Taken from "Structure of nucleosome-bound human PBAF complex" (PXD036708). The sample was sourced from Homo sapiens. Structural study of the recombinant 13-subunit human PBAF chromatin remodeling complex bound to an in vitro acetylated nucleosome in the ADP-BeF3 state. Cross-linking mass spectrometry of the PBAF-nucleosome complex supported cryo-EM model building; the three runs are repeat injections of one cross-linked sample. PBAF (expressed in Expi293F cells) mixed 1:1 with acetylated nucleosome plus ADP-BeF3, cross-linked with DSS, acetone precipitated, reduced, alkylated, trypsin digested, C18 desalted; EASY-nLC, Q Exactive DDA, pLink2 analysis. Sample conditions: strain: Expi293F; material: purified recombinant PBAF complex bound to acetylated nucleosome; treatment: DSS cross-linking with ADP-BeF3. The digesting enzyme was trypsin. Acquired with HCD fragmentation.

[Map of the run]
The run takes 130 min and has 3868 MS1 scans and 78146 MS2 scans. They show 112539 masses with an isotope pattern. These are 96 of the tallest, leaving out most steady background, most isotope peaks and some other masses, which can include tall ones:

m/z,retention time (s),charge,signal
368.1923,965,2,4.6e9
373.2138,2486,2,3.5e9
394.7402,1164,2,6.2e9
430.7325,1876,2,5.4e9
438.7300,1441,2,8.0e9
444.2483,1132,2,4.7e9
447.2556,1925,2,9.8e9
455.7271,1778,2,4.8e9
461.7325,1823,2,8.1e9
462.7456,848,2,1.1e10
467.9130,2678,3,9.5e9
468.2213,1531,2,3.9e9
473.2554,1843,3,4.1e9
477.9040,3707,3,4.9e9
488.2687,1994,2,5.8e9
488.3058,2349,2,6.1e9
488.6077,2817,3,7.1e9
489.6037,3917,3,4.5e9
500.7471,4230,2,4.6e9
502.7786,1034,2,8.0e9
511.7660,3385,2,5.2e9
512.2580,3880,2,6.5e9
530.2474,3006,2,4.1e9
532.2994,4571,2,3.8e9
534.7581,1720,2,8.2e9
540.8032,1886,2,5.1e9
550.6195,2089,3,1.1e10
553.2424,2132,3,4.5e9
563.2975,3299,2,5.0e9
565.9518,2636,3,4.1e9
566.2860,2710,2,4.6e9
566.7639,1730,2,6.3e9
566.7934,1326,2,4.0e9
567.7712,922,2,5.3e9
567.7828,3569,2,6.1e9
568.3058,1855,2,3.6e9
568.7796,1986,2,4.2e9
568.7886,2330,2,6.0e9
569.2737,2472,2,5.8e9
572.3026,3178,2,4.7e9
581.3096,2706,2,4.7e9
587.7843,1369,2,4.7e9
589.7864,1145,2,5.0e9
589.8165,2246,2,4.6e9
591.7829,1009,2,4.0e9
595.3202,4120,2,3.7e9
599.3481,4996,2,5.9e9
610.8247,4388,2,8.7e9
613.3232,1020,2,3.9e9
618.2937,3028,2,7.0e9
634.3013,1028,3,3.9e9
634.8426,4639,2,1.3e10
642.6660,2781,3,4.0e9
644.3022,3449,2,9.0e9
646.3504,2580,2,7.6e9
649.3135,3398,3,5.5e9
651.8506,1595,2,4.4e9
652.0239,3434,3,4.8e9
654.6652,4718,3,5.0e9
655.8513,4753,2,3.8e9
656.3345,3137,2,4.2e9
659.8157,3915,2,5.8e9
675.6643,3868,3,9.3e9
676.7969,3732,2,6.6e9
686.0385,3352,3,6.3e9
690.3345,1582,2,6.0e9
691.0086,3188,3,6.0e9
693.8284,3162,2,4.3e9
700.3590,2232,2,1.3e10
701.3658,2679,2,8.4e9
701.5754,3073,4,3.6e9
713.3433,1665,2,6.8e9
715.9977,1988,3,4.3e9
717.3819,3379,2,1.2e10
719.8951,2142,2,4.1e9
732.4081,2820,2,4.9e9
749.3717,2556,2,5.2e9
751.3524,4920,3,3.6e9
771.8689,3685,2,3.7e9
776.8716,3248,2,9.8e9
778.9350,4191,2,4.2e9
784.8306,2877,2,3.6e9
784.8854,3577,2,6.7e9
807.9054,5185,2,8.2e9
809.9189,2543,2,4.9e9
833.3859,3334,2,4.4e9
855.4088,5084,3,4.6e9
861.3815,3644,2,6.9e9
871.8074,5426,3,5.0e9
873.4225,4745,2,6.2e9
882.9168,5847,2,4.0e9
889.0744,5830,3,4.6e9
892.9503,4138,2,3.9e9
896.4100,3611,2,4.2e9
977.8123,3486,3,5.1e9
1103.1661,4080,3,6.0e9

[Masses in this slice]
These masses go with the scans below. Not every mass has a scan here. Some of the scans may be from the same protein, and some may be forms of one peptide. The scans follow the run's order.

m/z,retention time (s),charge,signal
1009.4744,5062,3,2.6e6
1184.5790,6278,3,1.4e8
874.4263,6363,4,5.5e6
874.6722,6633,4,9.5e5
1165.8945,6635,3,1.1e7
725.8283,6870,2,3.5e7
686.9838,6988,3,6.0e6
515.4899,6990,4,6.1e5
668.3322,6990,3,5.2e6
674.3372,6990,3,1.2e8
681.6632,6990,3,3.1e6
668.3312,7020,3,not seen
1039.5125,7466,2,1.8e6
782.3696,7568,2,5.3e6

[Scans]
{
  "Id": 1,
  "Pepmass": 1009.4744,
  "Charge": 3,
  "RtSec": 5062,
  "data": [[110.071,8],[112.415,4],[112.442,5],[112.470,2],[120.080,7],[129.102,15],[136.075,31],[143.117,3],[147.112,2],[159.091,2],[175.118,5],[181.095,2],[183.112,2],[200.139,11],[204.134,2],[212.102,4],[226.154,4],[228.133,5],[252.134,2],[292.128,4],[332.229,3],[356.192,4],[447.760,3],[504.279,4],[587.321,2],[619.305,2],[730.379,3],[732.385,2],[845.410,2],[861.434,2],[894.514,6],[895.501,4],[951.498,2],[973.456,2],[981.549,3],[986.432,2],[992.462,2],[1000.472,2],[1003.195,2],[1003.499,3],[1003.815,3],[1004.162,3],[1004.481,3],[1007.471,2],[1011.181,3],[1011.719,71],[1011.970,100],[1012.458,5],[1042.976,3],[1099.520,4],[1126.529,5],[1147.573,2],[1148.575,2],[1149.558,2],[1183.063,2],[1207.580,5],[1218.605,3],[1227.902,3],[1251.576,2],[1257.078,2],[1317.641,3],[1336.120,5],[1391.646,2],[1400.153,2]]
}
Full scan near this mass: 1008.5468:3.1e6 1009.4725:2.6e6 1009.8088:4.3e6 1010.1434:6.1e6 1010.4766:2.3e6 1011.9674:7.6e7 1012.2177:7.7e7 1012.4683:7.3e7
Fragment matches: 175.118: y1 | 730.379: y6 | 845.410: y7 | 973.456: y8 | 1207.580: y10 | 986.432: y16^2 | 1042.976: y17^2 | 1099.520: y18^2 | 1257.078: y21^2 | 1336.120: y23^2 | 1400.153: y24^2 | 228.133: b2 | 356.192: b3 | 1391.646: y24-NH3^2 | 200.139: a2 | 110.071: immonium H | 120.080: immonium F | 159.091: immonium W
Putative IDs: {"NLQSADTVIIFDSDWNPHQDLQAQDR": "strong"}
Source protein: SWI/SNF-related matrix-associated actin-dependent regulator of chromatin subfamily A member 4 (SMARCA4, P51532)

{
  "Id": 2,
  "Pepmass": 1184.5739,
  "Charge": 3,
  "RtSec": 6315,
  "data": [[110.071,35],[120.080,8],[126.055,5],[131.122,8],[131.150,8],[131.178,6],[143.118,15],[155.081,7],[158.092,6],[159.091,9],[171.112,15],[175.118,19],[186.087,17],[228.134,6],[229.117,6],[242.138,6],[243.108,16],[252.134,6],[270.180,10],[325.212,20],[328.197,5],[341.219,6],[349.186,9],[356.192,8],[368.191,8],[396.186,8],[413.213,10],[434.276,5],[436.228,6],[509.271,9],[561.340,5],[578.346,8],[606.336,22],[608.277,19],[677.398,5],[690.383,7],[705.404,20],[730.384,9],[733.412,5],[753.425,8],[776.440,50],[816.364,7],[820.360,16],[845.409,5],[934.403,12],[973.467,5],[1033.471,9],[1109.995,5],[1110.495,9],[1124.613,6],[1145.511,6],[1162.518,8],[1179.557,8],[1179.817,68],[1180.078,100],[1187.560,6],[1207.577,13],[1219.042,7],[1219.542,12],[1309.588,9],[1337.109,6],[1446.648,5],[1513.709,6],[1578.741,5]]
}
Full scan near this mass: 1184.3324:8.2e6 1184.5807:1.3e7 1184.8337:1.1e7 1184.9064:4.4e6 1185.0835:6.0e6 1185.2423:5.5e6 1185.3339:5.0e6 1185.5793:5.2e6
Fragment matches: 175.118: y1 | 730.384: y6 | 845.409: y7 | 973.467: y8 | 1207.577: y10 | 1513.709: y26^2 | 186.087: b2 | 243.108: b3 | 356.192: b4 | 413.213: b5 | 753.425: b8 | 158.092: a2 | 328.197: a4 | 228.134: int(GGL) | 341.219: int(LNL) | 110.071: immonium H | 120.080: immonium F | 159.091: immonium W
Putative IDs: {"(cam)-AGGLGLNLQSADTVIIFDSDWNPHQDLQAQDR": "very weak"}
Source protein: SWI/SNF-related matrix-associated actin-dependent regulator of chromatin subfamily A member 4 (SMARCA4, P51532), if the peptide is right

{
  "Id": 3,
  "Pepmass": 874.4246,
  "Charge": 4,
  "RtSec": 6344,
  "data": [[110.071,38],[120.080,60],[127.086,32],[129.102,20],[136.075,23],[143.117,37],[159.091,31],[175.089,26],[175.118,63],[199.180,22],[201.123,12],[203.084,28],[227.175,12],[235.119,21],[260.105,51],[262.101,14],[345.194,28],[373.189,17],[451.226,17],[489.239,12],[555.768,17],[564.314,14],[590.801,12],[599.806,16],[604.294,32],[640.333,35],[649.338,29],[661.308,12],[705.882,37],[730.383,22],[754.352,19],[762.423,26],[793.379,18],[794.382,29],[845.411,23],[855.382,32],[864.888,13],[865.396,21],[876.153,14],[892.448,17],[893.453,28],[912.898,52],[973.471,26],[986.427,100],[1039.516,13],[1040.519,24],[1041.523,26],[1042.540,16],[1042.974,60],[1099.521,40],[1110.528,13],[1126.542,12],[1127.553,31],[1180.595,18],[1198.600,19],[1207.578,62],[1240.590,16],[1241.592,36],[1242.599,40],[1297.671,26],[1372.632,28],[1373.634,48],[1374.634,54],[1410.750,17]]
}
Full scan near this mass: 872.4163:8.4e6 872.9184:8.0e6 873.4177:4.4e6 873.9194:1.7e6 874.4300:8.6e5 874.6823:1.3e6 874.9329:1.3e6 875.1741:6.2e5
Relative to scan 1, this peptide measures about 468.27 Da heavier. The peaks in common include scan 1's y1, y6, y7, y8, y10, y16^2, y17^2 and y18^2.
Fragment matches: 175.118: y1 | 489.239: y4 | 730.383: y6 | 845.411: y7 | 973.471: y8 | 1110.528: y9 | 555.768: y9^2 | 1207.578: y10 | 604.294: y10^2 | 661.308: y11^2 | 754.352: y12^2 | 855.382: y14^2 | 912.898: y15^2 | 986.427: y16^2 | 1042.974: y17^2 | 1099.521: y18^2 | 1198.600: b13 | 1297.671: b14 | 1410.750: b15 | 1180.595: b13-H2O | 1374.634: b26-NH3^2 | 199.180: int(II-CO) | 201.123: int(TV) | 227.175: int(II) | 235.119: int(PH) | 110.071: immonium H | 120.080: immonium F | 159.091: immonium W
Putative IDs: {"AGGLGLNLQSADTVIIFDSDWNPHQDLQAQDR": "strong"}
Source protein: SWI/SNF-related matrix-associated actin-dependent regulator of chromatin subfamily A member 4 (SMARCA4, P51532)

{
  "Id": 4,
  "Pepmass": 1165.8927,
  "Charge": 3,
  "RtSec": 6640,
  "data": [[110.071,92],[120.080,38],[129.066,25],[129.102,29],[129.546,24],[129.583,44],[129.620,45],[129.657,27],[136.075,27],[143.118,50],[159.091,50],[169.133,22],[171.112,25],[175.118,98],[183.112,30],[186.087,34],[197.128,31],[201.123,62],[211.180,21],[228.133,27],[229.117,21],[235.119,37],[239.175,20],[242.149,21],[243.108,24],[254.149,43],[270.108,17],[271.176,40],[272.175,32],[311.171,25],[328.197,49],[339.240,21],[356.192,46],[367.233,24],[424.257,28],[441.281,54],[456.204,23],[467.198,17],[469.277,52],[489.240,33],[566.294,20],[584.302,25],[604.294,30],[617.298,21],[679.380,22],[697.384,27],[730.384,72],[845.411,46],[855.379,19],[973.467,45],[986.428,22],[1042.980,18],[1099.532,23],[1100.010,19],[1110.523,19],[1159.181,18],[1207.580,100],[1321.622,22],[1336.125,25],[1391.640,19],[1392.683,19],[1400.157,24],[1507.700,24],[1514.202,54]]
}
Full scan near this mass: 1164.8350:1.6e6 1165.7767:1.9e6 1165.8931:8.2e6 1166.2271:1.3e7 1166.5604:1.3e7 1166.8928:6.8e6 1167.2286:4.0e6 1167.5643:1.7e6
Compared with scan 3, this peptide measures about 0.99 Da heavier. Recurring here: scan 3's y7, y8, y9, y10, y10^2, y14^2, y16^2 and y17^2.
Fragment matches: 175.118: y1 | 489.240: y4 | 617.298: y5 | 730.384: y6 | 845.411: y7 | 973.467: y8 | 1110.523: y9 | 1207.580: y10 | 604.294: y10^2 | 1321.622: y11 | 1507.700: y12 | 855.379: y14^2 | 986.428: y16^2 | 1042.980: y17^2 | 1336.125: y23^2 | 1400.157: y24^2 | 1514.202: y26^2 | 129.066: b2 | 186.087: b3 | 356.192: b5 | 469.277: b6 | 584.302: b7 | 697.384: b8 | 1391.640: y24-NH3^2 | 566.294: b7-H2O | 679.380: b8-H2O | 328.197: a5 | 441.281: a6 | 143.118: int(GL-CO) | 171.112: int(GL) | 183.112: int(TV-H2O) | 201.123: int(TV) | 228.133: int(GGL) | 229.117: int(LN(deam)) | 235.119: int(PH) | 242.149: int(LQ) | 110.071: immonium H | 120.080: immonium F | 159.091: immonium W
Putative IDs: {"AGGLGLN(deam)LQSADTVIIFDSDWNPHQDLQAQDR": "very strong"}
Source protein: SWI/SNF-related matrix-associated actin-dependent regulator of chromatin subfamily A member 4 (SMARCA4, P51532)

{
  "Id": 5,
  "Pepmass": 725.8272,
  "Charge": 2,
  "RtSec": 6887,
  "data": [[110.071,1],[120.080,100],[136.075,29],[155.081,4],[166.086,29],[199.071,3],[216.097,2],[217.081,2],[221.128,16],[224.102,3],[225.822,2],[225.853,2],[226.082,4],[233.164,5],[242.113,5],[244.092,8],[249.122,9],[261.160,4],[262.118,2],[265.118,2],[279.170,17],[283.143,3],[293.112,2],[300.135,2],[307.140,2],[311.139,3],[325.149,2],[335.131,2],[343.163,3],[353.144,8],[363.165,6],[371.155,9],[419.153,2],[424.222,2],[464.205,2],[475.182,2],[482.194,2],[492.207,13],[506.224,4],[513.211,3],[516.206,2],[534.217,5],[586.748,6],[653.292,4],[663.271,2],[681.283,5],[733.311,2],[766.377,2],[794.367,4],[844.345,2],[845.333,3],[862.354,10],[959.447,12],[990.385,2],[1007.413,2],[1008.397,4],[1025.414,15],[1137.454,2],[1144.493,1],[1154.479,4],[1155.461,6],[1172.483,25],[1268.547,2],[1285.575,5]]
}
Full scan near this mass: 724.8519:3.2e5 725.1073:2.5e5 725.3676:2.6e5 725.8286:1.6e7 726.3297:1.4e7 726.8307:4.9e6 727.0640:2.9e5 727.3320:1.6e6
Fragment matches: 166.086: y1 | 279.170: y2 | 959.447: y8 | 249.122: b2 | 363.165: b3 | 492.207: b4 | 733.311: b7 | 862.354: b8 | 1025.414: b9 | 1172.483: b10 | 1285.575: b11 | 261.160: y2-H2O | 475.182: b4-NH3 | 844.345: b8-H2O | 845.333: b8-NH3 | 1007.413: b9-H2O | 1008.397: b9-NH3 | 1154.479: b10-H2O | 1155.461: b10-NH3 | 1268.547: b11-NH3 | 221.128: a2 | 1144.493: a10 | 155.081: int(PG) | 199.071: int(SE-H2O) | 216.097: int(NE-CO) | 217.081: int(SE) | 224.102: int(PGS-H2O) | 226.082: int(NE-H2O) | 242.113: int(PGS) | 244.092: int(NE) | 262.118: int(FN) | 265.118: int(EY-CO) | 283.143: int(YF-CO) | 293.112: int(EY) | 311.139: int(YF) | 371.155: int(EPGS) | 424.222: int(YFI) | 534.217: int(PGSEY) | 681.283: int(PGSEYF) | 120.080: immonium F | 136.075: immonium Y
Putative IDs: {"TFNEPGSEYFIF": "very strong"}
Source protein: SWI/SNF-related matrix-associated actin-dependent regulator of chromatin subfamily A member 4 (SMARCA4, P51532)

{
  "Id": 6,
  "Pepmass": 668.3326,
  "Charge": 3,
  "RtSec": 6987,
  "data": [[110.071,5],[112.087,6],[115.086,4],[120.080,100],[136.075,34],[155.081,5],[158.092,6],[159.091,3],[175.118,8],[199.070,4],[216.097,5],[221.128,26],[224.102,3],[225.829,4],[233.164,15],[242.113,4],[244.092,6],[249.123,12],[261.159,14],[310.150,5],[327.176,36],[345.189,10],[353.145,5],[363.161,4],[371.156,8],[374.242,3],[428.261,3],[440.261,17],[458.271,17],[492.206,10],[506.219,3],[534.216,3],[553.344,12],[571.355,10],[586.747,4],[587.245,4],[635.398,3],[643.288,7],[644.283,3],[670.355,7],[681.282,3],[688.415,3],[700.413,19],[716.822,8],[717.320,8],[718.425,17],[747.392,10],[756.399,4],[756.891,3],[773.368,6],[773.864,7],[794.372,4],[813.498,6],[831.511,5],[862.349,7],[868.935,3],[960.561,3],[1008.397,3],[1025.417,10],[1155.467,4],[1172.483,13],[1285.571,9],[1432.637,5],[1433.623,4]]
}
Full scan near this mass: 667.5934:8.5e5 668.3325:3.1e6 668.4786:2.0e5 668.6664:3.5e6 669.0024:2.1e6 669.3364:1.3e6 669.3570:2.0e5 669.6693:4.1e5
Fragment matches: 175.118: y1 | 345.189: y3 | 458.271: y4 | 571.355: y5 | 718.425: y6 | 831.511: y7 | 756.399: y13^2 | 249.123: b2 | 363.161: b3 | 492.206: b4 | 862.349: b8 | 1025.417: b9 | 1172.483: b10 | 1285.571: b11 | 1432.637: b12 | 158.092: y1-NH3 | 327.176: y3-H2O | 440.261: y4-H2O | 553.344: y5-H2O | 700.413: y6-H2O | 813.498: y7-H2O | 960.561: y8-H2O | 670.355: y11-H2O^2 | 747.392: y13-H2O^2 | 868.935: y15-H2O^2 | 1008.397: b9-NH3 | 1155.467: b10-NH3 | 221.128: a2 | 155.081: int(PG) | 216.097: int(NE-CO) | 224.102: int(PGS-H2O) | 233.164: int(FI-CO) | 242.113: int(PGS) | 244.092: int(NE) | 261.159: int(FI) | 371.156: int(EPGS) | 374.242: int(IFL) | 534.216: int(PGSEY) | 681.282: int(PGSEYF) | 112.087: immonium R-NH3 | 120.080: immonium F | 136.075: immonium Y
Putative IDs: {"TFNEPGSEYFIFLLST(-h2o)R": "weak", "TFNEPGSEYFIFLLS(-h2o)TR": "weak"}
Same sequence; the site is what is uncertain.
Source protein: SWI/SNF-related matrix-associated actin-dependent regulator of chromatin subfamily A member 4 (SMARCA4, P51532)

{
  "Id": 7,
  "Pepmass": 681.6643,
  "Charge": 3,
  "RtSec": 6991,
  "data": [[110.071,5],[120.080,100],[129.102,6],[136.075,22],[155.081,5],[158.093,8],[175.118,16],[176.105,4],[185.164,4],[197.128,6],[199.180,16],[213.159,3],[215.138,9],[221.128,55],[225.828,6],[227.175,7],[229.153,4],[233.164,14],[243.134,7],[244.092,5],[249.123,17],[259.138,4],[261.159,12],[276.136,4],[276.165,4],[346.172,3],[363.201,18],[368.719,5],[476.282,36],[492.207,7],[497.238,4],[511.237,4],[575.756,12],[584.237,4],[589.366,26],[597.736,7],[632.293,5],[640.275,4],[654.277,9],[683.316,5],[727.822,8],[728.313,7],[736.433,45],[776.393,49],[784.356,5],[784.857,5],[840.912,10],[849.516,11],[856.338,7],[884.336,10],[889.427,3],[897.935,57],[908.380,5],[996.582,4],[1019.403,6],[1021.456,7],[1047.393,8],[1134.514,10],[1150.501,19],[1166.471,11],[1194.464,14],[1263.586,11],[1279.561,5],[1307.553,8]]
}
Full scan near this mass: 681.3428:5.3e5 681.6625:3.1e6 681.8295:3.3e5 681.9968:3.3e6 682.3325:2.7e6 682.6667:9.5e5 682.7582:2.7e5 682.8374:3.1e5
Fragment matches: 175.118: y1 | 276.165: y2 | 363.201: y3 | 476.282: y4 | 589.366: y5 | 736.433: y6 | 368.719: y6^2 | 849.516: y7 | 996.582: y8 | 776.393: y13^2 | 840.912: y14^2 | 897.935: y15^2 | 249.123: b2 | 492.207: b4 | 884.336: b8 | 1047.393: b9 | 1194.464: b10 | 1307.553: b11 | 158.093: y1-NH3 | 259.138: y2-NH3 | 346.172: y3-NH3 | 889.427: y15-NH3^2 | 221.128: a2 | 856.338: a8 | 1019.403: a9 | 1166.471: a10 | 1279.561: a11 | 155.081: int(PG) | 199.180: int(LL-CO) | 227.175: int(LL) | 233.164: int(FI-CO) | 244.092: int(NE) | 261.159: int(FI) | 120.080: immonium F | 136.075: immonium Y
Putative IDs: {"TFNEPGSEYFIFLLSTR with a sodium ion in place of a proton (+21.982 Da); the site is not settled": "strong"}
Source protein: SWI/SNF-related matrix-associated actin-dependent regulator of chromatin subfamily A member 4 (SMARCA4, P51532)

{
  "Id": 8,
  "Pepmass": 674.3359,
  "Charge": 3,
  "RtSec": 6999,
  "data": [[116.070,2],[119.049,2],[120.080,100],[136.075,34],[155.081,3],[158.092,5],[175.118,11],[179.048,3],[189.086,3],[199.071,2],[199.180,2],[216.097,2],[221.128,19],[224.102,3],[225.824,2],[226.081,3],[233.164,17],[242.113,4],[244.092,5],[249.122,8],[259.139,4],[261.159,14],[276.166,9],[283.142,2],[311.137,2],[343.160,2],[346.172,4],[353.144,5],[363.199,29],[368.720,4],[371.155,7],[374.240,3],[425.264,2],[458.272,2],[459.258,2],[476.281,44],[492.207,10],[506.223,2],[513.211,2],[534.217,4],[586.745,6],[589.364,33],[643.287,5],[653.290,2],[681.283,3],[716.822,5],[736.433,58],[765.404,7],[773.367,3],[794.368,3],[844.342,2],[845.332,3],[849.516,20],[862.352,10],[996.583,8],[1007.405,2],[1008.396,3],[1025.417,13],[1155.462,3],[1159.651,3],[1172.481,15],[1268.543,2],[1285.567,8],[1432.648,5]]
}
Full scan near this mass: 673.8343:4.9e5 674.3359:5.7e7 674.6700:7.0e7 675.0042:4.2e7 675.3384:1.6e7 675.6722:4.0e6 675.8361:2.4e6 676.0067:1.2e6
Against scan 7, the neutral mass is about 21.99 Da lighter. The peaks in common include that scan's y2, y3, y4, y5, y6, y6^2, y7 and y8. Shifted by that mass, divided by the ion's charge: that scan's b8 to 862.352, b9 to 1025.417, b10 to 1172.481, b11 to 1285.567, y13^2 to 765.404.
Fragment matches: 175.118: y1 | 276.166: y2 | 363.199: y3 | 476.281: y4 | 589.364: y5 | 736.433: y6 | 368.720: y6^2 | 849.516: y7 | 425.264: y7^2 | 996.583: y8 | 1159.651: y9 | 765.404: y13^2 | 249.122: b2 | 492.207: b4 | 862.352: b8 | 1025.417: b9 | 1172.481: b10 | 1285.567: b11 | 1432.648: b12 | 158.092: y1-NH3 | 259.139: y2-NH3 | 346.172: y3-NH3 | 458.272: y4-H2O | 459.258: y4-NH3 | 844.342: b8-H2O | 845.332: b8-NH3 | 1007.405: b9-H2O | 1008.396: b9-NH3 | 1155.462: b10-NH3 | 1268.543: b11-NH3 | 221.128: a2 | 155.081: int(PG) | 189.086: int(ST) | 216.097: int(NE-CO) | 224.102: int(PGS-H2O) | 226.081: int(NE-H2O) | 233.164: int(FI-CO) | 242.113: int(PGS) | 244.092: int(NE) | 261.159: int(FI) | 283.142: int(YF-CO) | 311.137: int(YF) | 371.155: int(EPGS) | 374.240: int(IFL) | 534.217: int(PGSEY) | 681.283: int(PGSEYF) | 120.080: immonium F | 136.075: immonium Y
Putative IDs: {"TFNEPGSEYFIFLLSTR": "very strong"}
Source protein: SWI/SNF-related matrix-associated actin-dependent regulator of chromatin subfamily A member 4 (SMARCA4, P51532)

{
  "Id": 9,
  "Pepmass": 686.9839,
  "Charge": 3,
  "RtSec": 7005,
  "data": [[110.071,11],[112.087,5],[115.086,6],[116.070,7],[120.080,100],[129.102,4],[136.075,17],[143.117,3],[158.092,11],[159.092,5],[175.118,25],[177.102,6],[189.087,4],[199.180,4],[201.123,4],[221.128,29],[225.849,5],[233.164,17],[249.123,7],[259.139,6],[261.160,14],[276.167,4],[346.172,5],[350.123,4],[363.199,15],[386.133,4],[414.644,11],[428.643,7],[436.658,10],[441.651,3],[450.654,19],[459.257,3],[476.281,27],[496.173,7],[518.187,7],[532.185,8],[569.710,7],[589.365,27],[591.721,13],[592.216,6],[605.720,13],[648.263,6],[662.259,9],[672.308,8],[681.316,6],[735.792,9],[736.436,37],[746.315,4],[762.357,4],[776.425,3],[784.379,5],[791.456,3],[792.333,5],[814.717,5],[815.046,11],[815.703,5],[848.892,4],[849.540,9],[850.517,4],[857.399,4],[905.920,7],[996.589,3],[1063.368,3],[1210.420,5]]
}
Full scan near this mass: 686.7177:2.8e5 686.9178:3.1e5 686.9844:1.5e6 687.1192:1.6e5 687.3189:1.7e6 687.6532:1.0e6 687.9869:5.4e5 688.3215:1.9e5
Compared with scan 8, the neutral mass is about 37.94 Da heavier. The peaks in common include scan 8's b2, y1, y2, y3, y4, y5, y6 and y8. Shifted by that mass, divided by the ion's charge: scan 8's b9 to 1063.368, b10 to 1210.420, y13^2 to 784.379.
Fragment matches: 175.118: y1 | 276.167: y2 | 363.199: y3 | 476.281: y4 | 589.365: y5 | 736.436: y6 | 996.589: y8 | 784.379: y13^2 | 848.892: y14^2 | 905.920: y15^2 | 249.123: b2 | 1063.368: b9 | 1210.420: b10 | 158.092: y1-NH3 | 259.139: y2-NH3 | 346.172: y3-NH3 | 459.257: y4-NH3 | 221.128: a2 | 681.316: precursor-NH3^3 | 189.087: int(ST) | 201.123: int(LS) | 233.164: int(FI-CO) | 261.160: int(FI) | 112.087: immonium R-NH3 | 120.080: immonium F | 136.075: immonium Y
Putative IDs: {"TFNEPGSEYFIFLLSTR with a calcium ion in place of two protons (+37.947 Da); the site is not settled": "strong"}
Source protein: SWI/SNF-related matrix-associated actin-dependent regulator of chromatin subfamily A member 4 (SMARCA4, P51532)

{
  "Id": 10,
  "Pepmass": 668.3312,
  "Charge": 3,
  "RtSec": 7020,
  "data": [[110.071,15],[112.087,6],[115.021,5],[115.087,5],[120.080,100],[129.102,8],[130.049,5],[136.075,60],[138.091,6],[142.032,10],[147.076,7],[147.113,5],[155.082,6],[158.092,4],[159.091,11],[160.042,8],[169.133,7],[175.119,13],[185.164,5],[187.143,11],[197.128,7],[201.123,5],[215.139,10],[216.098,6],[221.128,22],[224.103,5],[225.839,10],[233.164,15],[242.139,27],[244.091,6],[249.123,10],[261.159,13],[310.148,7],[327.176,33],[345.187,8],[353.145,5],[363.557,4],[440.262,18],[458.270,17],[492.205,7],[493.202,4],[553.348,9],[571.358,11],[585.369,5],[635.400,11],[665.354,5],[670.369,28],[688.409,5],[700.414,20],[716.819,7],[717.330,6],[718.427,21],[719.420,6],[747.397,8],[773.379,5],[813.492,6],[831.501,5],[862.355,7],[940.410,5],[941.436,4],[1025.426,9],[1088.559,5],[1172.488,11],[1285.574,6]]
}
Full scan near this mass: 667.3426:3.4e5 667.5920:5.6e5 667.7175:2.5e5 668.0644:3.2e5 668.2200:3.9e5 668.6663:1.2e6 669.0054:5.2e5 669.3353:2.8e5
Fragment matches: 175.119: y1 | 345.187: y3 | 458.270: y4 | 571.358: y5 | 718.427: y6 | 831.501: y7 | 249.123: b2 | 492.205: b4 | 862.355: b8 | 1025.426: b9 | 1172.488: b10 | 1285.574: b11 | 158.092: y1-NH3 | 327.176: y3-H2O | 440.262: y4-H2O | 553.348: y5-H2O | 700.414: y6-H2O | 813.492: y7-H2O | 747.397: y13-H2O^2 | 221.128: a2 | 155.082: int(PG) | 201.123: int(LS) | 216.098: int(NE-CO) | 233.164: int(FI-CO) | 244.091: int(NE) | 261.159: int(FI) | 112.087: immonium R-NH3 | 120.080: immonium F | 136.075: immonium Y
Putative IDs: {"TFNEPGSEYFIFLLST(-h2o)R": "weak", "TFNEPGSEYFIFLLS(-h2o)TR": "weak"}
Same sequence; the site is what is uncertain.
Source protein: SWI/SNF-related matrix-associated actin-dependent regulator of chromatin subfamily A member 4 (SMARCA4, P51532)

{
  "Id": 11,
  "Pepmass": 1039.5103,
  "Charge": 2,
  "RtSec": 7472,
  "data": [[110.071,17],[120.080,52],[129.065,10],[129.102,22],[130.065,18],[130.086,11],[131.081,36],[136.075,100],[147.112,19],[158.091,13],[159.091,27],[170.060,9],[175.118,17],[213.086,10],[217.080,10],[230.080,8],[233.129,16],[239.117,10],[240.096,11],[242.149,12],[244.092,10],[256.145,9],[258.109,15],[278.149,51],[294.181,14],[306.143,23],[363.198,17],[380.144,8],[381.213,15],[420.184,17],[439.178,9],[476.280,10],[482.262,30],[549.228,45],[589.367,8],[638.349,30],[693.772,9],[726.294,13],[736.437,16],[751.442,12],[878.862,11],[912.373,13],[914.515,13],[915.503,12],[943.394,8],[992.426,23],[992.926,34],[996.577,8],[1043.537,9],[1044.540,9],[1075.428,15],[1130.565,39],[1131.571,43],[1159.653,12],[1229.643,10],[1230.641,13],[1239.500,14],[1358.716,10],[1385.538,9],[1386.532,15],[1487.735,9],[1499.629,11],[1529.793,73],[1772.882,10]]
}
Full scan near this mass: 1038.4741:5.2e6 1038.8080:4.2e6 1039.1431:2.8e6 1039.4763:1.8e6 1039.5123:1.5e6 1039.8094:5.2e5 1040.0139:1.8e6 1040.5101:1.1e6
Compared with scan 8, this peptide measures about 57.02 Da heavier. The peaks in common include that scan's y1, y3, y4, y5, y6, y8 and y9. Shifted by that mass: scan 8's b2 to 306.143, b4 to 549.228.
Fragment matches: 175.118: y1 | 363.198: y3 | 476.280: y4 | 589.367: y5 | 736.437: y6 | 996.577: y8 | 1159.653: y9 | 1529.793: y13 | 1772.882: y15 | 306.143: b2 | 420.184: b3 | 549.228: b4 | 158.091: y1-NH3 | 131.081: a1 | 278.149: a2 | 217.080: int(SE) | 244.092: int(NE) | 380.144: int(SEY) | 120.080: immonium F | 136.075: immonium Y
Putative IDs: {"(cam)-TFNEPGSEYFIFLLSTR": "moderate"}
Source protein: SWI/SNF-related matrix-associated actin-dependent regulator of chromatin subfamily A member 4 (SMARCA4, P51532), if the peptide is right

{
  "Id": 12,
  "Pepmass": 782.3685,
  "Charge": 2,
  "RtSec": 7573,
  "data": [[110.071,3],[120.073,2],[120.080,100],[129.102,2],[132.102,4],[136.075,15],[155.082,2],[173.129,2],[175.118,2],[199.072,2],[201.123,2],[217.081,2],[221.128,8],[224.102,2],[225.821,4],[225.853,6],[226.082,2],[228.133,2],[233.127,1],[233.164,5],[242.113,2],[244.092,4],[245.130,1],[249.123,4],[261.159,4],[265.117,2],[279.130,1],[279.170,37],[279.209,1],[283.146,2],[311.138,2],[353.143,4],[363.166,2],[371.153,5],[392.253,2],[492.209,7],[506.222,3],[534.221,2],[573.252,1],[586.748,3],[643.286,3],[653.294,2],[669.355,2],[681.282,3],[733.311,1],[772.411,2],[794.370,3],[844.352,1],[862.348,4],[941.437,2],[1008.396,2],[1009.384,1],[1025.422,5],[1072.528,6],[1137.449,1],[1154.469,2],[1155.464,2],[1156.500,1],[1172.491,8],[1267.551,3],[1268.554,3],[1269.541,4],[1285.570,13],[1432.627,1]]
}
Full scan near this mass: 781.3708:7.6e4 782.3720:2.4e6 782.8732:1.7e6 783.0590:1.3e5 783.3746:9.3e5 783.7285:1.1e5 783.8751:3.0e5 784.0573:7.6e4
Compared with scan 5, the neutral mass is about 113.08 Da heavier. The peaks in common include scan 5's b2, b3, b4, b7, b8, b9, b10 and b11. Shifted by that mass: that scan's y1 to 279.170 (y2 here), y2 to 392.253 (y3 here), y8 to 1072.528 (y9 here).
Fragment matches: 132.102: y1 | 279.170: y2 | 392.253: y3 | 1072.528: y9 | 249.123: b2 | 363.166: b3 | 492.209: b4 | 733.311: b7 | 862.348: b8 | 1025.422: b9 | 1172.491: b10 | 1285.570: b11 | 1432.627: b12 | 261.159: y2-H2O | 844.352: b8-H2O | 1008.396: b9-NH3 | 1154.469: b10-H2O | 1155.464: b10-NH3 | 1267.551: b11-H2O | 1268.554: b11-NH3 | 221.128: a2 | 155.082: int(PG) | 199.072: int(SE-H2O) | 217.081: int(SE) | 224.102: int(PGS-H2O) | 226.082: int(NE-H2O) | 242.113: int(PGS) | 244.092: int(NE) | 283.146: int(YF-CO) | 311.138: int(YF) | 371.153: int(EPGS) | 534.221: int(PGSEY) | 681.282: int(PGSEYF) | 120.080: immonium F | 136.075: immonium Y
Putative IDs: {"TFNEPGSEYFIFL": "very strong"}
Source protein: SWI/SNF-related matrix-associated actin-dependent regulator of chromatin subfamily A member 4 (SMARCA4, P51532)

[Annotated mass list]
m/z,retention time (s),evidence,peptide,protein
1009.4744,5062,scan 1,NLQSADTVIIFDSDWNPHQDLQAQDR,SMARCA4
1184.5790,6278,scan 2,(cam)-AGGLGLNLQSADTVIIFDSDWNPHQDLQAQDR (only a guess),"SMARCA4, if the peptide is right"
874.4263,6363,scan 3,AGGLGLNLQSADTVIIFDSDWNPHQDLQAQDR,SMARCA4
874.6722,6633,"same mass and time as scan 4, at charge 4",AGGLGLN(deam)LQSADTVIIFDSDWNPHQDLQAQDR,SMARCA4
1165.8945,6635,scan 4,AGGLGLN(deam)LQSADTVIIFDSDWNPHQDLQAQDR,SMARCA4
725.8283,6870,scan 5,TFNEPGSEYFIF,SMARCA4
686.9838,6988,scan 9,TFNEPGSEYFIFLLSTR + a calcium ion in place of two protons (+37.947 Da) (site open),SMARCA4
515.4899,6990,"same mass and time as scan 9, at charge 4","TFNEPGSEYFIFLLSTR plus a calcium ion in place of two protons (+37.947 Da), site not determined",SMARCA4
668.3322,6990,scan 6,TFNEPGSEYFIFLLST(-h2o)R (site uncertain),SMARCA4
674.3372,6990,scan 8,TFNEPGSEYFIFLLSTR,SMARCA4
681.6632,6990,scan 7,"TFNEPGSEYFIFLLSTR, carrying a sodium ion in place of a proton (+21.982 Da) at an undetermined site",SMARCA4
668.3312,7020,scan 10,TFNEPGSEYFIFLLST(-h2o)R (site uncertain),SMARCA4
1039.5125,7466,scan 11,(cam)-TFNEPGSEYFIFLLSTR (uncertain),"SMARCA4, if the peptide is right"
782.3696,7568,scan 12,TFNEPGSEYFIFL,SMARCA4

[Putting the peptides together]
- Scans 1, 3, 4, 5, 6, 7, 8, 9, 10 and 12: 5 peptides of SWI/SNF-related matrix-associated actin-dependent regulator of chromatin subfamily A member 4 (SMARCA4, P51532). These scans cover residues 1141-1189 of its 1647 residues. Scans 2 and 11 may belong here too.